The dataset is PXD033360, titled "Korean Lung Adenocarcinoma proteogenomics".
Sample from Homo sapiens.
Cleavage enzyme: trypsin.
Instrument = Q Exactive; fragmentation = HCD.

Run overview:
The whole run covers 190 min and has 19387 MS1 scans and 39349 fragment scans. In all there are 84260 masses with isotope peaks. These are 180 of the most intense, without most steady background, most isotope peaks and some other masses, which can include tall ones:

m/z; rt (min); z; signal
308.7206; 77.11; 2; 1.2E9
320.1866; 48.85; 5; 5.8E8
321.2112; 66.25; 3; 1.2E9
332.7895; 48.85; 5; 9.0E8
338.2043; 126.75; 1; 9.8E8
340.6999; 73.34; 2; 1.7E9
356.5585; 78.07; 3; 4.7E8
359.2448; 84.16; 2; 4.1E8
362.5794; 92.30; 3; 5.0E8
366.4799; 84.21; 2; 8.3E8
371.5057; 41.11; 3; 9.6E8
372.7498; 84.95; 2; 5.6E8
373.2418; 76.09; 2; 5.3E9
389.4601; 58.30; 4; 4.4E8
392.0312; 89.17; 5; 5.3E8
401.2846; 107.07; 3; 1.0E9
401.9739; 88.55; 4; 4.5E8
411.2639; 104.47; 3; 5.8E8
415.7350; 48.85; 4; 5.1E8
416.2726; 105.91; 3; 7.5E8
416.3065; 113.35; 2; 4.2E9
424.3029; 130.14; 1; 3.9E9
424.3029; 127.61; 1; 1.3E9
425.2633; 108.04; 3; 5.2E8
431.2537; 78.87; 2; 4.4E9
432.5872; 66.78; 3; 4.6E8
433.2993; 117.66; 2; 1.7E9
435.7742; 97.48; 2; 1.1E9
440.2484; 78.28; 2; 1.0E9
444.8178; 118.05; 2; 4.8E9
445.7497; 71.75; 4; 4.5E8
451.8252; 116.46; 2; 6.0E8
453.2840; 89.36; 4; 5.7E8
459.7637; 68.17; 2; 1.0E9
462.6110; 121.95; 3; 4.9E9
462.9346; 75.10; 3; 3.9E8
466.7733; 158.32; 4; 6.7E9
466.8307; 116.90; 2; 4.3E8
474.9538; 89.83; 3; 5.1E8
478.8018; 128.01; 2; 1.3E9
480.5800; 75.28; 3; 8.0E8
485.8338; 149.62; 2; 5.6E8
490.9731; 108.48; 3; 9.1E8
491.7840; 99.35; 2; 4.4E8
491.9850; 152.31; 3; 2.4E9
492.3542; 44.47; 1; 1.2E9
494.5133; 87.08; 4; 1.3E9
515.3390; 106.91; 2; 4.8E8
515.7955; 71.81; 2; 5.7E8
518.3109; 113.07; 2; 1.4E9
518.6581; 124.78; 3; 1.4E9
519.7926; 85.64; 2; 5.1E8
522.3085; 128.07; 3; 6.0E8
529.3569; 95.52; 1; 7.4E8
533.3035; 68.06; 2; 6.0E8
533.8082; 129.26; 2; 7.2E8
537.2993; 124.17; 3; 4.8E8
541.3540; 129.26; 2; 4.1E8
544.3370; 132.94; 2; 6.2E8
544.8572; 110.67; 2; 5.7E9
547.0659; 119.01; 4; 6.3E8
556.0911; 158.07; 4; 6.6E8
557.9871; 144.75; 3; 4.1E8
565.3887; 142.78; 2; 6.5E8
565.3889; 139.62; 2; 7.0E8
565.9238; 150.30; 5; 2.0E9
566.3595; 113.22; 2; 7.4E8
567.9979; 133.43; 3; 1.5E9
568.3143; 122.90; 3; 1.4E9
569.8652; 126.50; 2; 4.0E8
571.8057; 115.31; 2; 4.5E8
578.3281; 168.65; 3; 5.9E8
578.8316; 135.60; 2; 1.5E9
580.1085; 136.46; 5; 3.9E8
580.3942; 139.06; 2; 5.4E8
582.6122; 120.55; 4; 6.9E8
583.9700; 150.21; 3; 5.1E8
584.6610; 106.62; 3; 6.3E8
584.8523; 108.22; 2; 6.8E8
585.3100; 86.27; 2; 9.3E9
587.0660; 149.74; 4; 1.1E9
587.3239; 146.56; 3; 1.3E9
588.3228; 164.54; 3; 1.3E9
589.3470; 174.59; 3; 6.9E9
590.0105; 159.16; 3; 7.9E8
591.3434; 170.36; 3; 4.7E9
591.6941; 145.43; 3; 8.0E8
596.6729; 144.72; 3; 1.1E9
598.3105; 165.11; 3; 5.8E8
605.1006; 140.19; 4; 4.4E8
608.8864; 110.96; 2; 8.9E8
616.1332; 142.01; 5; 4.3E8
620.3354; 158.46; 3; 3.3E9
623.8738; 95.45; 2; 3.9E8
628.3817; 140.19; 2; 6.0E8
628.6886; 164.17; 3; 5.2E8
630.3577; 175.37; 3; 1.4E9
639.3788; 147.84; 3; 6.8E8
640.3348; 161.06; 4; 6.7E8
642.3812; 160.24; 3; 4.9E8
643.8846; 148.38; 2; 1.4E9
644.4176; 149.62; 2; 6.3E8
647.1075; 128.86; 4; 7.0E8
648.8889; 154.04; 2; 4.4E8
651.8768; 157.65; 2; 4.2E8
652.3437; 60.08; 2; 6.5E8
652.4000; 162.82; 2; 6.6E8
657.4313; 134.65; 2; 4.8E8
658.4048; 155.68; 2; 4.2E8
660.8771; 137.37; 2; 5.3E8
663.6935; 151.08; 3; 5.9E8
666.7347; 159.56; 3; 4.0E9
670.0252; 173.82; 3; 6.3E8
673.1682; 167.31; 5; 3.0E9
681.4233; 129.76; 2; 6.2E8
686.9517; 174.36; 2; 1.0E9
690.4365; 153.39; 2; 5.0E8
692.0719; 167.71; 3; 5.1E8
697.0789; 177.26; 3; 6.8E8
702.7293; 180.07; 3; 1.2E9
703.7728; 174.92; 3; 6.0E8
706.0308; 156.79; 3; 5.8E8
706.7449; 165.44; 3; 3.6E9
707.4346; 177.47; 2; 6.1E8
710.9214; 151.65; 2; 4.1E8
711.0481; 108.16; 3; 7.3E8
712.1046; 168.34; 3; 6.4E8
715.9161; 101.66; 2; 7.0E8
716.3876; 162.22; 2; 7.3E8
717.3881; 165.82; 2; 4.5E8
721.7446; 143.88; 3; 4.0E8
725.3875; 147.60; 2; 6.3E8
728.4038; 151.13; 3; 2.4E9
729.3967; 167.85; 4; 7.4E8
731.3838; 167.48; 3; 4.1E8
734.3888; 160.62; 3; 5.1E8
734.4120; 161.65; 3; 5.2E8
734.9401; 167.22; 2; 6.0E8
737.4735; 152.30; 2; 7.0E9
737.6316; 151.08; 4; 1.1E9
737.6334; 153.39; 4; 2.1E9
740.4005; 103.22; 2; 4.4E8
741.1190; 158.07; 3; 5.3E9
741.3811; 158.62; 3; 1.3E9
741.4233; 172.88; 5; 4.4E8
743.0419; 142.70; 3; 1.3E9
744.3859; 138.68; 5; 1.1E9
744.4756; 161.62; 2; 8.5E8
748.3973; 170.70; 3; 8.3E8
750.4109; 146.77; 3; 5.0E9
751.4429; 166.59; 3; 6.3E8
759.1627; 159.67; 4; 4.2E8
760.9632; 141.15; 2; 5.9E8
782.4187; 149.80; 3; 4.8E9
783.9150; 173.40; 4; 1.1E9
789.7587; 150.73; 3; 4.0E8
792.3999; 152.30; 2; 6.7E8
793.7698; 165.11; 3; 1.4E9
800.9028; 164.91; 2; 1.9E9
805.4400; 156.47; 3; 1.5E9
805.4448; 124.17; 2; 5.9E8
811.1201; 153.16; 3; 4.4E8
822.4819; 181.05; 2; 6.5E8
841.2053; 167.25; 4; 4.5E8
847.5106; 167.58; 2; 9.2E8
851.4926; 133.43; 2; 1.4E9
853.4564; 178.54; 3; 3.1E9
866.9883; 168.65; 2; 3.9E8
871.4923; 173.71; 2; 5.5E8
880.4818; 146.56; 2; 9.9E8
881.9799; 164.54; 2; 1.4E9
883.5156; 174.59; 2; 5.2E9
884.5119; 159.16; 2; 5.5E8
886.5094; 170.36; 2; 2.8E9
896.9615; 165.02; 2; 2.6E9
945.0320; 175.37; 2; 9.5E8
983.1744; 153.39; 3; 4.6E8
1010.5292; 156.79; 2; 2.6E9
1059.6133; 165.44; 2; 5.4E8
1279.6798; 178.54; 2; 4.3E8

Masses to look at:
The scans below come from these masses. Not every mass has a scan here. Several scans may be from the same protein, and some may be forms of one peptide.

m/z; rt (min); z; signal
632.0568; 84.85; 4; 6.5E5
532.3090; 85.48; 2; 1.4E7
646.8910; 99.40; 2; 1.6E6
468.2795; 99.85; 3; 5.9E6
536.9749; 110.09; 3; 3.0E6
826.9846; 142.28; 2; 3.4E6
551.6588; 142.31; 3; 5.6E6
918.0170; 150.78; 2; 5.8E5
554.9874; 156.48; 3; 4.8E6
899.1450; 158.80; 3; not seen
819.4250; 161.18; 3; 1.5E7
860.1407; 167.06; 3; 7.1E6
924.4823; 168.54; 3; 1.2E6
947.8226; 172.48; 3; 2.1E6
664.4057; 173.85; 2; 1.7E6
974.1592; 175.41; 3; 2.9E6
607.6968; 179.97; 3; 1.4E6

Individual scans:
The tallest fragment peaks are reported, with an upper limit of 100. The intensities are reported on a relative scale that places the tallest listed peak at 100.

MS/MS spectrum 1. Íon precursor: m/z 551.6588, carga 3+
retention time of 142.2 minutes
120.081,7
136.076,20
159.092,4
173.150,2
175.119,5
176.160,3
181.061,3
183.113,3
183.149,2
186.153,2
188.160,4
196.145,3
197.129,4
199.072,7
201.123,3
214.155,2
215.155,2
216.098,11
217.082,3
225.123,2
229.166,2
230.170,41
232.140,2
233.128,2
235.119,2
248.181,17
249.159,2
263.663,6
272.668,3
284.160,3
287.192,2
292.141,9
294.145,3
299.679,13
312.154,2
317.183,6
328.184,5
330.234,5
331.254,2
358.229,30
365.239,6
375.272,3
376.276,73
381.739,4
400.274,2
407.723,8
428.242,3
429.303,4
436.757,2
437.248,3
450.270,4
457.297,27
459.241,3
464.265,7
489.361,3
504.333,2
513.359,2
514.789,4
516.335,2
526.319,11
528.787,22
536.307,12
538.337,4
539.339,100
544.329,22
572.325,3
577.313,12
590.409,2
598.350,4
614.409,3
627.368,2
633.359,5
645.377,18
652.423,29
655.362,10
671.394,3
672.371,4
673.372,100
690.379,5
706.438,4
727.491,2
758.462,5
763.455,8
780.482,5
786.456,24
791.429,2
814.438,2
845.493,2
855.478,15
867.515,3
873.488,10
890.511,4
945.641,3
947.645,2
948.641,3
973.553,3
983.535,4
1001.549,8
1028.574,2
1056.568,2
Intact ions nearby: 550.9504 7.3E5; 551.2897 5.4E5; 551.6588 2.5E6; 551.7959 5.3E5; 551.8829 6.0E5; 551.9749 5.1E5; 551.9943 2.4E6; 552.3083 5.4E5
Proposed peptide: (+229.16)-QVSELSQLYK(+229.16)
Match probability: 99%
Source protein: Ankycorbin (RAI14, Q9P0K7)
Peak labels:
mz,ion
376.276,y1
539.339,y2
652.423,y3
780.482,y4
867.515,y5
358.229,b1
457.297,b2
544.329,b3
673.372,b4
786.456,b5
873.488,b6
1001.549,b7
763.455,y4-NH3
526.319,b3-H2O
655.362,b4-H2O
855.478,b6-H2O
983.535,b7-H2O
330.234,a1
429.303,a2
516.335,a3
645.377,a4
758.462,a5
845.493,a6
973.553,a7
183.113,int(LS-H2O)
199.072,int(SE-H2O)
201.123,int(LS)
216.098,int(SQ)
217.082,int(SE)
136.076,imm. Y
230.170,cleaved tag

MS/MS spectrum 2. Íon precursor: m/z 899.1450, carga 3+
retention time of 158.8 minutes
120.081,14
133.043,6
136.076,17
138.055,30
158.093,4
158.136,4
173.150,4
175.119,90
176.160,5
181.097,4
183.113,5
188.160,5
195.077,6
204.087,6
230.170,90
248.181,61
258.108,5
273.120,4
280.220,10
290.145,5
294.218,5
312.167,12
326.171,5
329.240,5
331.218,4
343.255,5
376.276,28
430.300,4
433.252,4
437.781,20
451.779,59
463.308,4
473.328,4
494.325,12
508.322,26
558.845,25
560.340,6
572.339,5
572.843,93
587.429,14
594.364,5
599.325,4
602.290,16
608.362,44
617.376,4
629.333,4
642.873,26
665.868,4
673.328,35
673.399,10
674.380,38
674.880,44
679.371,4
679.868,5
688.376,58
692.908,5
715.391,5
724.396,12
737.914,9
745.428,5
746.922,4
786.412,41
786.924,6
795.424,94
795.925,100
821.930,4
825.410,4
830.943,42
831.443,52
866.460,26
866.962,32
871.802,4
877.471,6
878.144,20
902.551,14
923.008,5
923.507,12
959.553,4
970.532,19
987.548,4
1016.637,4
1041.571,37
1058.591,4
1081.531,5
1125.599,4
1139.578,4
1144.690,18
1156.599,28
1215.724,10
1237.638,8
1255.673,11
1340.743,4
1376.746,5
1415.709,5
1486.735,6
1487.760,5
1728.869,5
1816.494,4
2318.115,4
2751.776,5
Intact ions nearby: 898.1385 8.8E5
Proposed peptide: (+229.16)-K(+229.16)WELEAC(+57.02)VDAALLATQM(+15.99)DR isolated at M+1
Match probability: 90%
Source protein: Mesothelin (MSLN, Q13421)
Peak labels:
mz,ion
175.119,y1
290.145,y2
587.429,b1
294.218,b1++
902.551,b3
451.779,b3++
508.322,b4++
572.843,b5++
1215.724,b6
608.362,b6++
688.376,b7++
737.914,b8++
795.424,b9++
830.943,b10++
866.460,b11++
923.008,b12++
158.093,y1-NH3
273.120,y2-NH3
673.328,y6-CH4SO
1041.571,y10-CH4SO
1156.599,y11-CH4SO
602.290,y11-NH3++
1255.673,y12-CH4SO
1486.735,y14-CH4SO
1728.869,y16-CH4SO
679.371,b7-H2O++
679.868,b7-NH3++
786.412,b9-H2O++
970.532,b13-H2O++
877.471,parent-CH4SO+++
258.108,int(DAA)
133.043,imm. C(cam)
230.170,cleaved tag
795.925,b9++ isotope
831.443,b10++ isotope
866.962,b11++ isotope
923.507,b12++ isotope

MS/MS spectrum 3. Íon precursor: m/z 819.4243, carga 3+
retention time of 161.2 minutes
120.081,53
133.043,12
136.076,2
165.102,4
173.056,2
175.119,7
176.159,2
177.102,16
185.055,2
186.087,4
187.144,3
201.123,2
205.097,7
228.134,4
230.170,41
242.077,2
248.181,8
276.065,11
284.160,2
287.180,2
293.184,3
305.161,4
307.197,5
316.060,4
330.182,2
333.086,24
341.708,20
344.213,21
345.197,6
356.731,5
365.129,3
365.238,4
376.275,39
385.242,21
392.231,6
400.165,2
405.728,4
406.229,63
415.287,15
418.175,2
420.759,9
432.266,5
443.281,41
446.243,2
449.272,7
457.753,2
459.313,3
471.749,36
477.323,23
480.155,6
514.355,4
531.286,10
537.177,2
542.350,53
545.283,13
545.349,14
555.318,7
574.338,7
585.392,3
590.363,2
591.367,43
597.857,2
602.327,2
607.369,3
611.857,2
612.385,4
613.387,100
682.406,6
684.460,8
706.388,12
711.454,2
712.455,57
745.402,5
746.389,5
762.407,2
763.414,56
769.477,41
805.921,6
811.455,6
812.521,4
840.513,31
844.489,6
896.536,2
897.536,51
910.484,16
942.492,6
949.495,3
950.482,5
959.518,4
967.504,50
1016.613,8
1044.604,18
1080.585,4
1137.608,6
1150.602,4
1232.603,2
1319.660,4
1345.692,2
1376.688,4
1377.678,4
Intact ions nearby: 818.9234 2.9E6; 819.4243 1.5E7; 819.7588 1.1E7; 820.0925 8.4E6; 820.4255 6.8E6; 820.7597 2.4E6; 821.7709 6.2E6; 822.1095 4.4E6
Proposed peptide: (+229.16)-NVVAVGAGFC(+57.02)DGLGFGDNTK(+229.16)
Match probability: 99%
Source protein: Glycerol-3-phosphate dehydrogenase [NAD(+)], cytoplasmic (GPD1, P21695)
Peak labels:
mz,ion
376.275,y1
477.323,y2
591.367,y3
706.388,y4
763.414,y5
910.484,y6
967.504,y7
1080.585,y8
1137.608,y9
344.213,b1
443.281,b2
542.350,b3
613.387,b4
712.455,b5
769.477,b6
840.513,b7
897.536,b8
1044.604,b9
1319.660,b11
1376.688,b12
459.313,y2-H2O
574.338,y3-NH3
287.180,y3-H2O++
745.402,y5-H2O
746.389,y5-NH3
949.495,y7-H2O
950.482,y7-NH3
415.287,a2
514.355,a3
585.392,a4
684.460,a5
812.521,a7
1016.613,a9
173.056,int(DG)
177.102,int(GF-CO)
186.087,int(GAG)
205.097,int(GF)
228.134,int(AVG)
276.065,int(C(+57.02)D)
333.086,int(C(+57.02)DG)
365.129,int(GFC(+57.02))
480.155,int(GFC(+57.02)D)
120.081,imm. F
133.043,imm. C(cam)
230.170,cleaved tag

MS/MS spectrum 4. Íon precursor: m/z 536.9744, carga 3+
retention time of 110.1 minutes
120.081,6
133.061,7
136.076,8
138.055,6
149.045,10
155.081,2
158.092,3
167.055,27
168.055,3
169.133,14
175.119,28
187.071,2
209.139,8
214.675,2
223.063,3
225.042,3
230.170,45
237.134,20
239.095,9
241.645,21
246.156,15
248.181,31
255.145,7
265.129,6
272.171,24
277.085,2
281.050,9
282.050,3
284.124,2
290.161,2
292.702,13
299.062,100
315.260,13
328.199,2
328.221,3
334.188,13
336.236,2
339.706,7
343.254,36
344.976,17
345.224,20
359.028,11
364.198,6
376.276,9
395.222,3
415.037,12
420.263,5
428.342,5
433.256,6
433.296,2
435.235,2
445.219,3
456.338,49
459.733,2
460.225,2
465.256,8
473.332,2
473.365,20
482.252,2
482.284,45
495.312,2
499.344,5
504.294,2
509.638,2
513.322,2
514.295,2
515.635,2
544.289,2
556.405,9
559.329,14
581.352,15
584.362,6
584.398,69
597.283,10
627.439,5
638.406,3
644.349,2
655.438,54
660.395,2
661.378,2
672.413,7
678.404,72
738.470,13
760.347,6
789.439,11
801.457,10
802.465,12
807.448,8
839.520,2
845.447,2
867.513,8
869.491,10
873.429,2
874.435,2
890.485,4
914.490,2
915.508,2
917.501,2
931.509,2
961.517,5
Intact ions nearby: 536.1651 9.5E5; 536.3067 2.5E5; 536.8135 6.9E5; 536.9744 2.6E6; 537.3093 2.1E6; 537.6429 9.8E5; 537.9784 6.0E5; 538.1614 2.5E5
Proposed peptide: (+229.16)-LLQAM(+15.99)EPVHVAR
Match probability: 99%
Source protein: 26S proteasome non-ATPase regulatory subunit 5 (PSMD5, Q16401)
Peak labels:
mz,ion
175.119,y1
246.156,y2
345.224,y3
482.284,y4
241.645,y4++
581.352,y5
678.404,y6
339.706,y6++
807.448,y7
343.254,b1
456.338,b2
584.398,b3
655.438,b4
802.465,b5
931.509,b6
158.092,y1-NH3
328.199,y3-NH3
465.256,y4-NH3
661.378,y6-NH3
789.439,y7-H2O
395.222,y7-H2O++
890.485,y8-CH4SO
961.517,y9-CH4SO
638.406,b4-NH3
738.470,b5-CH4SO
867.513,b6-CH4SO
914.490,b6-NH3
315.260,a1
428.342,a2
556.405,a3
627.439,a4
209.139,int(VH-CO)
237.134,int(VH)
277.085,int(M(+15.99)E)
334.188,int(PVH)
433.256,int(PVHV)
460.225,int(LQAM(+15.99))
504.294,int(PVHVA)
230.170,cleaved tag

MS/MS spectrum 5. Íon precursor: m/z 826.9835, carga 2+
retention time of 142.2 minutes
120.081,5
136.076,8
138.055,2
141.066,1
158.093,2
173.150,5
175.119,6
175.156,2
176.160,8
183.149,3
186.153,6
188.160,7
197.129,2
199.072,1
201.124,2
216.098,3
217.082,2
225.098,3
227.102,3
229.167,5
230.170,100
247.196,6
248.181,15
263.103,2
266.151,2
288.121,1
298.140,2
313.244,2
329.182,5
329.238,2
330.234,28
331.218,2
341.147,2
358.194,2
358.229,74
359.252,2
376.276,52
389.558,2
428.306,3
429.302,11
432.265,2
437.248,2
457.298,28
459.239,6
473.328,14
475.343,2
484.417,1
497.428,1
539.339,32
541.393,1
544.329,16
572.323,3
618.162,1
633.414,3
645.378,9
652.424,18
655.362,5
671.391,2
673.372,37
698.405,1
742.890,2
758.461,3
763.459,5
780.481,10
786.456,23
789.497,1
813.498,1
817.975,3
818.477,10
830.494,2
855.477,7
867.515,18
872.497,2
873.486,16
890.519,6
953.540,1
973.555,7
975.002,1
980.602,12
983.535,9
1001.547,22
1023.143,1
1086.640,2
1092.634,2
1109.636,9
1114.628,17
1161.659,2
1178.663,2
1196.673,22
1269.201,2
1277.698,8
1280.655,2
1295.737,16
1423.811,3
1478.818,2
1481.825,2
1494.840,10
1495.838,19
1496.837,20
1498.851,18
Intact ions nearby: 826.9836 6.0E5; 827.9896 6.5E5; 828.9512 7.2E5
The same neutral mass as scan 1, in a different charge state and at about the same time. The peaks in common include scan 1's b5, b6, b7, y1, y2, y3, y4 and y5.
Proposed peptide: (+229.16)-QVSELSQLYK(+229.16)
Match probability: 99%
Source protein: Ankycorbin (RAI14, Q9P0K7)
Peak labels:
mz,ion
376.276,y1
539.339,y2
652.424,y3
780.481,y4
867.515,y5
980.602,y6
1109.636,y7
1196.673,y8
1295.737,y9
358.229,b1
457.298,b2
544.329,b3
673.372,b4
786.456,b5
873.486,b6
1001.547,b7
1114.628,b8
1277.698,b9
359.252,y1-NH3
763.459,y4-NH3
1178.663,y8-H2O
655.362,b4-H2O
855.477,b6-H2O
983.535,b7-H2O
330.234,a1
429.302,a2
645.378,a4
758.461,a5
973.555,a7
1086.640,a8
817.975,parent-H2O++
818.477,parent-NH3++
199.072,int(SE-H2O)
201.124,int(LS)
216.098,int(SQ)
217.082,int(SE)
329.182,int(LSQ)
136.076,imm. Y
230.170,cleaved tag

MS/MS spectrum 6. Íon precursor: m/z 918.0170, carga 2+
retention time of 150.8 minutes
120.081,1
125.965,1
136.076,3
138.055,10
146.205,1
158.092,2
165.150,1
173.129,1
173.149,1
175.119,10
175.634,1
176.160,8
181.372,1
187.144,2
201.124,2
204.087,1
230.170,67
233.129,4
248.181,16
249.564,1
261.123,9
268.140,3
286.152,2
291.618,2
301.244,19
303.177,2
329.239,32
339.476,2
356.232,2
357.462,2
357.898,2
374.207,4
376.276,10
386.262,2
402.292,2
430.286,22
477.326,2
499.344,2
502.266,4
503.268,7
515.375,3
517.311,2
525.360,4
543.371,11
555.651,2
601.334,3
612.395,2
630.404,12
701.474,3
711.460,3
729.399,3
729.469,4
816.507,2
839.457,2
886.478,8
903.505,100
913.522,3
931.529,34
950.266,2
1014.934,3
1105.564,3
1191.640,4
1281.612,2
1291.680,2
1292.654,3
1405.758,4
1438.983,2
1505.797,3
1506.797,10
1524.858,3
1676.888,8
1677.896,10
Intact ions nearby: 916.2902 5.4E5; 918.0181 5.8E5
Proposed peptide: (+229.16)-VTISVSDPYIQVQR isolated at M+1
Match probability: 99%
Source protein: Cadherin-related family member 2 (CDHR2, Q9BYE9)
Peak labels:
mz,ion
175.119,y1
303.177,y2
903.505,y7
1105.564,y9
1505.797,y13
329.239,b1
430.286,b2
543.371,b3
630.404,b4
729.469,b5
816.507,b6
931.529,b7
1191.640,b9
158.092,y1-NH3
286.152,y2-NH3
886.478,y7-NH3
525.360,b3-H2O
612.395,b4-H2O
711.460,b5-H2O
913.522,b7-H2O
301.244,a1
402.292,a2
515.375,a3
701.474,a5
173.129,int(IS-CO)
201.124,int(IS)
233.129,int(PY-CO)
261.123,int(PY)
374.207,int(PYI)
502.266,int(PYIQ)
601.334,int(PYIQV)
136.076,imm. Y
230.170,cleaved tag
503.268,int(PYIQ) isotope
1506.797,y13 isotope

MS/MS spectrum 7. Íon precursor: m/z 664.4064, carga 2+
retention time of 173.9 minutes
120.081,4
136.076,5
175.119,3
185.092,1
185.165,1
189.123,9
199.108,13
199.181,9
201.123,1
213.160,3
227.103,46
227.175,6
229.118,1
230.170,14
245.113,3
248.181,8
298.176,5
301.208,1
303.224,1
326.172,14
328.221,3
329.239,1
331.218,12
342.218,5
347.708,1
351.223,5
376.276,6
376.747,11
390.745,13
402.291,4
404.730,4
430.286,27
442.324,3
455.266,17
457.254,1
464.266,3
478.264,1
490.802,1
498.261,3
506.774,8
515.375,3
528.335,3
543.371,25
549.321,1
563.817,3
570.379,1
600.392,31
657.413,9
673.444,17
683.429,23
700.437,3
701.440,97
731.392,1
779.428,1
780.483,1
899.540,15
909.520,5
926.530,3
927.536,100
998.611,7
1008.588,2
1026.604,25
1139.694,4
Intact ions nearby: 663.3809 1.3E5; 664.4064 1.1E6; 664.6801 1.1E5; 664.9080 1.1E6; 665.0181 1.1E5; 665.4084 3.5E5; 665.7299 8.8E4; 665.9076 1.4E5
Proposed peptide: (+229.16)-TVLGTPEVLLG
Match probability: 99%
Source protein: Trifunctional enzyme subunit alpha, mitochondrial (HADHA, P40939)
Peak labels:
mz,ion
189.123,y2
331.218,b1
430.286,b2
543.371,b3
600.392,b4
701.440,b5
927.536,b7
1026.604,b8
1139.694,b9
683.429,b5-H2O
780.483,b6-H2O
909.520,b7-H2O
1008.588,b8-H2O
303.224,a1
402.291,a2
515.375,a3
673.444,a5
899.540,a7
998.611,a8
185.165,int(VL-CO)
199.108,int(TP)
199.181,int(LL-CO)
201.123,int(EV-CO)
213.160,int(VL)
227.103,int(PE)
227.175,int(LL)
229.118,int(EV)
326.172,int(PEV)
230.170,cleaved tag

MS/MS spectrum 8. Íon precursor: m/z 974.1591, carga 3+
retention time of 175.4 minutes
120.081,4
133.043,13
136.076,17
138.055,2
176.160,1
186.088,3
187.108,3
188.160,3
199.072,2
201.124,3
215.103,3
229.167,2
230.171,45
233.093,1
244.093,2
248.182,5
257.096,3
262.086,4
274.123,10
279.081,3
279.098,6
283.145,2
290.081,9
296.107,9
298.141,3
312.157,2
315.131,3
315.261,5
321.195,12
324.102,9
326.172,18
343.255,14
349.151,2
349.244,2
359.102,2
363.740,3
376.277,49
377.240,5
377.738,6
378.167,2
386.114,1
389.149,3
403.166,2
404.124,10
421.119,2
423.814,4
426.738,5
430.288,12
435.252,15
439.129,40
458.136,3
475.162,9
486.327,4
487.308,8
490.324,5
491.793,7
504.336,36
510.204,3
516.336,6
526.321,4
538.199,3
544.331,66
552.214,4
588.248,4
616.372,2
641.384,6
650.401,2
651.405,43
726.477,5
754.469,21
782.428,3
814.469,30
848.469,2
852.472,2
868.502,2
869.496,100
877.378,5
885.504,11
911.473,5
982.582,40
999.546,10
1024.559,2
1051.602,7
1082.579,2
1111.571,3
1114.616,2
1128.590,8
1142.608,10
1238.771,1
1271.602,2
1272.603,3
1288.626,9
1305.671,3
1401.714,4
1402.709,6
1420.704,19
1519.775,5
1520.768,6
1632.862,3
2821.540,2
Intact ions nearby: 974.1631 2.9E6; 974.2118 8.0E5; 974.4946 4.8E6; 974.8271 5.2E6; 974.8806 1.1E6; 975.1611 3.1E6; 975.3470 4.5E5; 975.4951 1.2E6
Proposed peptide: (+229.16)-LSNPLDIC(+57.02)YDVLC(+57.02)ENAYFQK(+229.16)
Match probability: 99%
Source protein: WD repeat-containing protein 11 (WDR11, Q9BZH6)
Peak labels:
mz,ion
376.277,y1
504.336,y2
651.405,y3
814.469,y4
885.504,y5
999.546,y6
1128.590,y7
1288.626,y8
1401.714,y9
343.255,b1
430.288,b2
544.331,b3
641.384,b4
754.469,b5
869.496,b6
982.582,b7
1142.608,b8
1305.671,b9
1420.704,b10
1519.775,b11
1632.862,b12
486.327,y2-H2O
487.308,y2-NH3
1111.571,y7-NH3
1271.602,y8-NH3
526.321,b3-H2O
852.472,b6-NH3
315.261,a1
516.336,a3
726.477,a5
1114.616,a8
186.088,int(NA)
187.108,int(DV-CO)
215.103,int(DV)
244.093,int(EN)
262.086,int(C(+57.02)E-CO)
274.123,int(IC(+57.02))
279.098,int(YD)
290.081,int(C(+57.02)E)
296.107,int(C(+57.02)Y-CO)
315.131,int(ENA)
324.102,int(C(+57.02)Y)
326.172,int(PLD)
349.151,int(NAY)
378.167,int(YDV)
386.114,int(C(+57.02)EN-H2O)
389.149,int(DIC(+57.02))
403.166,int(LC(+57.02)E)
404.124,int(C(+57.02)EN)
439.129,int(C(+57.02)YD)
475.162,int(C(+57.02)ENA)
538.199,int(C(+57.02)YDV)
552.214,int(DIC(+57.02)Y)
120.081,imm. F
133.043,imm. C(cam)
136.076,imm. Y
230.171,cleaved tag
1272.603,y8-NH3 isotope
1402.709,y9 isotope
1520.768,b11 isotope

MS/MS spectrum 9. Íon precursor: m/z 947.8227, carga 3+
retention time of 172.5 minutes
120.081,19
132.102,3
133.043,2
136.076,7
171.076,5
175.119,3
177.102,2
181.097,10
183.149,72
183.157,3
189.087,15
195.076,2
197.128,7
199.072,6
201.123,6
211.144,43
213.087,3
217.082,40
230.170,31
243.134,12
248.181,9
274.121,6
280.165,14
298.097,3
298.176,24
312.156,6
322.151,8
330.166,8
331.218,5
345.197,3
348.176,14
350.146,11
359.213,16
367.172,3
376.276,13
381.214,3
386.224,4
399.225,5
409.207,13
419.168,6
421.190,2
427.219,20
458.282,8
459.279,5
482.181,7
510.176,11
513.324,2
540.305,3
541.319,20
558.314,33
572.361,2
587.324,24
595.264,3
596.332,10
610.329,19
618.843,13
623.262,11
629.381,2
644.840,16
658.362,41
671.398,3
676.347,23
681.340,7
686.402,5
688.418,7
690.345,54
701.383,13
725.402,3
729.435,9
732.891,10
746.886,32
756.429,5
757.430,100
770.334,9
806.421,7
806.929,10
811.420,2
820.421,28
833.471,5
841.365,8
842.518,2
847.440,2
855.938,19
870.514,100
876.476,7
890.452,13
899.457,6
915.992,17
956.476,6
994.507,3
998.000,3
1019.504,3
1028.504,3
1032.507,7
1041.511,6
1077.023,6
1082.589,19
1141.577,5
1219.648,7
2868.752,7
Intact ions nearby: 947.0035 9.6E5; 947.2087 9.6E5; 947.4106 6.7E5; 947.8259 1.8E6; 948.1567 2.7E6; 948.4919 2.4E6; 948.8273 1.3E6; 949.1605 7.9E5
Proposed peptide: (+229.16)-EVEAVIPDHC(+57.02)IFASNTSALPISEI
Match probability: 99%
Source protein: Trifunctional enzyme subunit alpha, mitochondrial (HADHA, P40939)
Peak labels:
mz,ion
132.102,y1
348.176,y3
558.314,y5
671.398,y6
359.213,b1
458.282,b2
587.324,b3
658.362,b4
757.430,b5
870.514,b6
1082.589,b8
1219.648,b9
610.329,b9++
690.345,b10++
746.886,b11++
820.421,b12++
855.938,b13++
899.457,b14++
956.476,b15++
243.134,y2-H2O
330.166,y3-H2O
540.305,y5-H2O
681.340,b10-H2O++
811.420,b12-H2O++
890.452,b14-H2O++
998.000,b16-H2O++
1041.511,b17-H2O++
1077.023,b18-H2O++
331.218,a1
729.435,a5
842.518,a6
171.076,int(TS-H2O)
183.149,int(IP-CO)
189.087,int(TS)
199.072,int(SE-H2O)
201.123,int(IS)
211.144,int(IP)
213.087,int(PD)
217.082,int(SE)
274.121,int(C(+57.02)I)
280.165,int(PIS-H2O)
298.097,int(HC(+57.02))
298.176,int(PIS)
350.146,int(PDH)
399.225,int(VEAV)
421.190,int(C(+57.02)IF)
427.219,int(PISE)
510.176,int(PDHC(+57.02))
623.262,int(PDHC(+57.02)I)
770.334,int(PDHC(+57.02)IF)
120.081,imm. F
133.043,imm. C(cam)
230.170,cleaved tag

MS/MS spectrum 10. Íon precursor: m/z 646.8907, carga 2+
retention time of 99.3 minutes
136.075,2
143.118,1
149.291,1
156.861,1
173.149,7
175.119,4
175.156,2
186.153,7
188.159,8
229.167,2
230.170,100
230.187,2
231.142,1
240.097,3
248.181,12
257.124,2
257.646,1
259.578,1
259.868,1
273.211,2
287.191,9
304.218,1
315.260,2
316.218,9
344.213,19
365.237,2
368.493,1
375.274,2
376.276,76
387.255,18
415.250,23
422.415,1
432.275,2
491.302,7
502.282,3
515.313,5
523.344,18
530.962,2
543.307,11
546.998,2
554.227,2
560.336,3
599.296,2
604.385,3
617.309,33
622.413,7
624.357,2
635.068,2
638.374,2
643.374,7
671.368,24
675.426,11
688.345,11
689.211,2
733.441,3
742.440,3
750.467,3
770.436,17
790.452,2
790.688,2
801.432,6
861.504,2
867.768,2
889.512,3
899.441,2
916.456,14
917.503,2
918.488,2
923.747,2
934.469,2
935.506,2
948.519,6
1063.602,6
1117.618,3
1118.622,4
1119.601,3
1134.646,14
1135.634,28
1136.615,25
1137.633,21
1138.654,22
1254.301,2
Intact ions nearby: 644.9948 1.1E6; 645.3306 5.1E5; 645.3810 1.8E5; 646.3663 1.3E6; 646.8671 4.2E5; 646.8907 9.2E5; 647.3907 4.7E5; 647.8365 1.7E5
Proposed peptide: (+229.16)-GQQQVFK(+229.16)
Match probability: 99%
Source protein: Trifunctional enzyme subunit alpha, mitochondrial (HADHA, P40939)
Peak labels:
mz,ion
376.276,y1
523.344,y2
622.413,y3
750.467,y4
287.191,b1
415.250,b2
543.307,b3
671.368,b4
770.436,b5
917.503,b6
733.441,y4-NH3
861.504,y5-NH3
387.255,a2
515.313,a3
643.374,a4
742.440,a5
889.512,a6
638.374,parent-NH3++
230.170,cleaved tag

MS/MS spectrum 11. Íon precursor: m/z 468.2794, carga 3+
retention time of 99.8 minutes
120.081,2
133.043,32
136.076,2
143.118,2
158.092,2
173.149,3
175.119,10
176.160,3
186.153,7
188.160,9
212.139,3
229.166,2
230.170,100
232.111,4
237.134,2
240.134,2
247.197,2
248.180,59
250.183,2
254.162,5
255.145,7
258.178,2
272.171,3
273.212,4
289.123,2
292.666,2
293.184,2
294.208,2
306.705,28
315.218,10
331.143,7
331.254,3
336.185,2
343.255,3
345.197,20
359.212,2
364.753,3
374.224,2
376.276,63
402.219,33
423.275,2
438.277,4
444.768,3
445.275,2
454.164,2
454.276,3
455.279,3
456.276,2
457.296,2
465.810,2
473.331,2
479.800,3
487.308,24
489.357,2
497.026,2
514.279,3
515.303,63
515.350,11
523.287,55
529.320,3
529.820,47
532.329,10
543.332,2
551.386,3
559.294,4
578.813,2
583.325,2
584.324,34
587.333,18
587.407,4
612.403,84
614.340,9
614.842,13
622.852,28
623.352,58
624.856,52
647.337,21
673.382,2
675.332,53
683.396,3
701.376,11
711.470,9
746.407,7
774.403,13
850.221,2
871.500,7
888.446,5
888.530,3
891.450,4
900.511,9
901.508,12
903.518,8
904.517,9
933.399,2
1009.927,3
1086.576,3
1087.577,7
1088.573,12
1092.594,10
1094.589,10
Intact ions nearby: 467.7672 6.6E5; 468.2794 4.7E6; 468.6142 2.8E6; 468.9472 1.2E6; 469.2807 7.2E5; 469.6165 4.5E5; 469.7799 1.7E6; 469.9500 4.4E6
Proposed peptide: (+229.16)-DGLC(+57.02)VPRK(+229.16)
Match probability: 99%
Source protein: Apolipoprotein M (APOM, O95445)
Peak labels:
mz,ion
376.276,y1
315.218,y3++
364.753,y4++
888.530,y5
444.768,y5++
529.820,y7++
345.197,b1
402.219,b2
515.303,b3
675.332,b4
774.403,b5
514.279,b7++
515.350,y2-NH3
258.178,y2-NH3++
612.403,y3-NH3
306.705,y3-NH3++
711.470,y4-NH3
871.500,y5-NH3
374.224,a2
487.308,a3
647.337,a4
746.407,a5
331.143,int(GLC(+57.02))
133.043,imm. C(cam)
230.170,cleaved tag

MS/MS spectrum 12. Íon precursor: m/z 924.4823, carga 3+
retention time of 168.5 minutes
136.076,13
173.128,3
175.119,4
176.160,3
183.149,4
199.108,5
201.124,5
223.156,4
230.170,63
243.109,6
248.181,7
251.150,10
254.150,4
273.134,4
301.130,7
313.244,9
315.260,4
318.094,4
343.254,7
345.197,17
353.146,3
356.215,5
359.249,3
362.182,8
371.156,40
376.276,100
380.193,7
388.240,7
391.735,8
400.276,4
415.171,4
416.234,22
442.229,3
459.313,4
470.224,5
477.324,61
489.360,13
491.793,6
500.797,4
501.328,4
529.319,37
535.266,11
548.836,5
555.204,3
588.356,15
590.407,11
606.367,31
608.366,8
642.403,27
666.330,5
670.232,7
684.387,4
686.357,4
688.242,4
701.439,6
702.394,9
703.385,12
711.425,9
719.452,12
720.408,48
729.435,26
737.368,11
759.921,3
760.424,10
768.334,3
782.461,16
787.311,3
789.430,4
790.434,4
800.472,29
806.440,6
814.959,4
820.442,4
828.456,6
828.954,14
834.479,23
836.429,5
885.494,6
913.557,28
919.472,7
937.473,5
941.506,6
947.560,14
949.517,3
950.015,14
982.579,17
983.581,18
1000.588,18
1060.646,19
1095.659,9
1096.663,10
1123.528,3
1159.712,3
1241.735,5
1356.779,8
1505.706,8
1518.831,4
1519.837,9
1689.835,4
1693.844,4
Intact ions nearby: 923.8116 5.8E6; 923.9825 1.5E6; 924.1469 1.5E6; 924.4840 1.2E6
Proposed peptide: no reliable match

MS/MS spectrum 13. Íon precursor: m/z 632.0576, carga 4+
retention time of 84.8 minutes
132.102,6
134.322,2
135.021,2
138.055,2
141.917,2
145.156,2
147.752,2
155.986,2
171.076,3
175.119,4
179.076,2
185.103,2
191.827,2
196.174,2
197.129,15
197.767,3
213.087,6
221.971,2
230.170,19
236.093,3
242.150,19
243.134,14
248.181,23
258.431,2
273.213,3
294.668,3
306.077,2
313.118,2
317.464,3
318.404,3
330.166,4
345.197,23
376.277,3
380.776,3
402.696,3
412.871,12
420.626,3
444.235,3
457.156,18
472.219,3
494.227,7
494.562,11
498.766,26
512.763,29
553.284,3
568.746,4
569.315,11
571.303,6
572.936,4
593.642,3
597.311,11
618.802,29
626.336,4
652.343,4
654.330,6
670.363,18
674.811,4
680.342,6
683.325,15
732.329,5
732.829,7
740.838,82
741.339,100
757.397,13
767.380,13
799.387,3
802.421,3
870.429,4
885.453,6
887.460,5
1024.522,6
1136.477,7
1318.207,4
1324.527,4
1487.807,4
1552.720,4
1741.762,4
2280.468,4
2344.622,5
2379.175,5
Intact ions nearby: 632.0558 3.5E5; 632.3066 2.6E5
Proposed peptide: (+229.16)-DSRPMAHPDEDPRNTQTSQI isolated at M+1
Match probability: 90%
Source protein: BRISC complex subunit Abraxas 2 (ABRAXAS2, Q15018)
Peak labels:
mz,ion
132.102,y1
345.197,b1
294.668,b3++
887.460,b6
444.235,b6++
1024.522,b7
512.763,b7++
618.802,b9++
412.871,b9+++
683.325,b10++
740.838,b11++
494.227,b11+++
242.150,y2-H2O
243.134,y2-NH3
330.166,y3-NH3
571.303,b3-NH3
870.429,b6-NH3
674.811,b10-NH3++
732.329,b11-NH3++
457.156,int(PDED)
597.311,int(PRNTQ)
230.170,cleaved tag
494.562,b11+++ isotope
732.829,b11-NH3++ isotope
741.339,b11++ isotope

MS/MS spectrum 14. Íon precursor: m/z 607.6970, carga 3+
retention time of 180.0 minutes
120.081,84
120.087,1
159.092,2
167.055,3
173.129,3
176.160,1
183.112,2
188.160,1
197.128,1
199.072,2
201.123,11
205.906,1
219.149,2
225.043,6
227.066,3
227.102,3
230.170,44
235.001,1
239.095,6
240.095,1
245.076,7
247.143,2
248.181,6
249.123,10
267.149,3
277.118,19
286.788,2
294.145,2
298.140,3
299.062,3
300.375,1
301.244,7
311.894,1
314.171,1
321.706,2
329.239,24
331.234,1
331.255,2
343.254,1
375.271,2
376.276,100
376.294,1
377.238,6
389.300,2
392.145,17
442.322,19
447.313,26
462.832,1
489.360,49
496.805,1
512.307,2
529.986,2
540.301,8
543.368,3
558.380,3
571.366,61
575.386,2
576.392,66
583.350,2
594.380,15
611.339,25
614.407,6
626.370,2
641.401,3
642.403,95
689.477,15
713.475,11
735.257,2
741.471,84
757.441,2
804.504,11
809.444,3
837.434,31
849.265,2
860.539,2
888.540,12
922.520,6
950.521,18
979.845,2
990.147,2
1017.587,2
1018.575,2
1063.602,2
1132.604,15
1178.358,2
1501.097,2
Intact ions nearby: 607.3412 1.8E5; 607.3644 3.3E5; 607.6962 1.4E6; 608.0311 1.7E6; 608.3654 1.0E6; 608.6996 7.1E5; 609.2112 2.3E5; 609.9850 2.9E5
Proposed peptide: (+229.16)-VIEAVFEDLSLK(+229.16)
Match probability: 99%
Source protein: Trifunctional enzyme subunit alpha, mitochondrial (HADHA, P40939)
Peak labels:
mz,ion
376.276,y1
489.360,y2
576.392,y3
689.477,y4
804.504,y5
329.239,b1
442.322,b2
571.366,b3
642.403,b4
741.471,b5
888.540,b6
1017.587,b7
1132.604,b8
558.380,y3-H2O
301.244,a1
543.368,a3
614.407,a4
713.475,a5
860.539,a6
173.129,int(LS-CO)
183.112,int(LS-H2O)
201.123,int(LS)
219.149,int(VF-CO)
227.066,int(ED-H2O)
245.076,int(ED)
247.143,int(VF)
249.123,int(FE-CO)
277.118,int(FE)
314.171,int(IEA)
392.145,int(FED)
120.081,imm. F
230.170,cleaved tag

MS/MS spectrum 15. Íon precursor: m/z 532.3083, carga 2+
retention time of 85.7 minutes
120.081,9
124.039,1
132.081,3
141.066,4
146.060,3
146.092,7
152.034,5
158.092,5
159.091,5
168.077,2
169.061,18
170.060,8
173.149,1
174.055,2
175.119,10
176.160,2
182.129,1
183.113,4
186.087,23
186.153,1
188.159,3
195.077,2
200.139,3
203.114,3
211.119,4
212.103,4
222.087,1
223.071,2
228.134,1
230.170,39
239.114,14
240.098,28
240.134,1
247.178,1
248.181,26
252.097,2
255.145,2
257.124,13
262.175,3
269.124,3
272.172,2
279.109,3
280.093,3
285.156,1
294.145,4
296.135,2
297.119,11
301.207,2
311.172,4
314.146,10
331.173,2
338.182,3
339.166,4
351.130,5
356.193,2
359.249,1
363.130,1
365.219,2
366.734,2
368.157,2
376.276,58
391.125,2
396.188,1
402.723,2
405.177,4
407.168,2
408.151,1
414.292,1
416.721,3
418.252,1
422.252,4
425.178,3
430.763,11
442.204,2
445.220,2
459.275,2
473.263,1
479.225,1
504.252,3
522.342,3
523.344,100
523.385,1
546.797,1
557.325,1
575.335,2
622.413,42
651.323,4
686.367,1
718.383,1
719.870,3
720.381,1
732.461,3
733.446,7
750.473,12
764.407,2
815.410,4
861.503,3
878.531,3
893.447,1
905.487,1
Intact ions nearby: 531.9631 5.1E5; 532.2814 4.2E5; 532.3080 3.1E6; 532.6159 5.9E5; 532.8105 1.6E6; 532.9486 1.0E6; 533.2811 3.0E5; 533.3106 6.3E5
Compared with scan 10, the neutral mass is about 229.16 Da lighter. The peaks in common include that scan's y1, y2, y3 and y4. Moved by the same mass: that scan's b2 to 186.087, b3 to 314.146, b4 to 442.204.
Proposed peptide: GQQQVFK(+229.16)
Match probability: 98%
Source protein: Trifunctional enzyme subunit alpha, mitochondrial (HADHA, P40939)
Peak labels:
mz,ion
376.276,y1
523.344,y2
622.413,y3
750.473,y4
878.531,y5
186.087,b2
314.146,b3
442.204,b4
359.249,y1-NH3
732.461,y4-H2O
733.446,y4-NH3
861.503,y5-NH3
168.077,b2-H2O
169.061,b2-NH3
296.135,b3-H2O
297.119,b3-NH3
425.178,b4-NH3
158.092,a2
200.139,int(QV-CO)
228.134,int(QV)
257.124,int(QQ)
356.193,int(QQV)
120.081,imm. F
230.170,cleaved tag

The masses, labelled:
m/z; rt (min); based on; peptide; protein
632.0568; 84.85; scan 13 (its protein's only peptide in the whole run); (+229.16)-DSRPMAHPDEDPRNTQTSQI isolated at M+1; ABRAXAS2 (rests on one peptide)
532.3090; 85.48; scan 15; GQQQVFK(+229.16); HADHA
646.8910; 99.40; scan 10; (+229.16)-GQQQVFK(+229.16); HADHA
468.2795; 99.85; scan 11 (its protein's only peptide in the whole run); (+229.16)-DGLC(+57.02)VPRK(+229.16); APOM (rests on one peptide)
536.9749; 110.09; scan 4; (+229.16)-LLQAM(+15.99)EPVHVAR; PSMD5
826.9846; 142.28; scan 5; (+229.16)-QVSELSQLYK(+229.16); RAI14
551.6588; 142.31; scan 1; (+229.16)-QVSELSQLYK(+229.16); RAI14
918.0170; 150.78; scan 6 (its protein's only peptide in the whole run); (+229.16)-VTISVSDPYIQVQR isolated at M+1; CDHR2 (rests on one peptide)
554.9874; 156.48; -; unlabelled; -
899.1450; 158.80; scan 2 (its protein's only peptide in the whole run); (+229.16)-K(+229.16)WELEAC(+57.02)VDAALLATQM(+15.99)DR isolated at M+1; MSLN (rests on one peptide)
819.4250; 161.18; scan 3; (+229.16)-NVVAVGAGFC(+57.02)DGLGFGDNTK(+229.16); GPD1
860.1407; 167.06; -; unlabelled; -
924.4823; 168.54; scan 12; unlabelled; -
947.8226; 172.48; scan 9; (+229.16)-EVEAVIPDHC(+57.02)IFASNTSALPISEI; HADHA
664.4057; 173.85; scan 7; (+229.16)-TVLGTPEVLLG; HADHA
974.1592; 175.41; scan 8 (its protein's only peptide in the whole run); (+229.16)-LSNPLDIC(+57.02)YDVLC(+57.02)ENAYFQK(+229.16); WDR11 (rests on one peptide)
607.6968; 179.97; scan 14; (+229.16)-VIEAVFEDLSLK(+229.16); HADHA

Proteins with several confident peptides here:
- Scans 7, 9, 10, 14 and 15: 4 peptides of Trifunctional enzyme subunit alpha, mitochondrial (HADHA, P40939). These scans cover residues 167-177, 400-406, 444-455 and 461-484 of its 763 residues.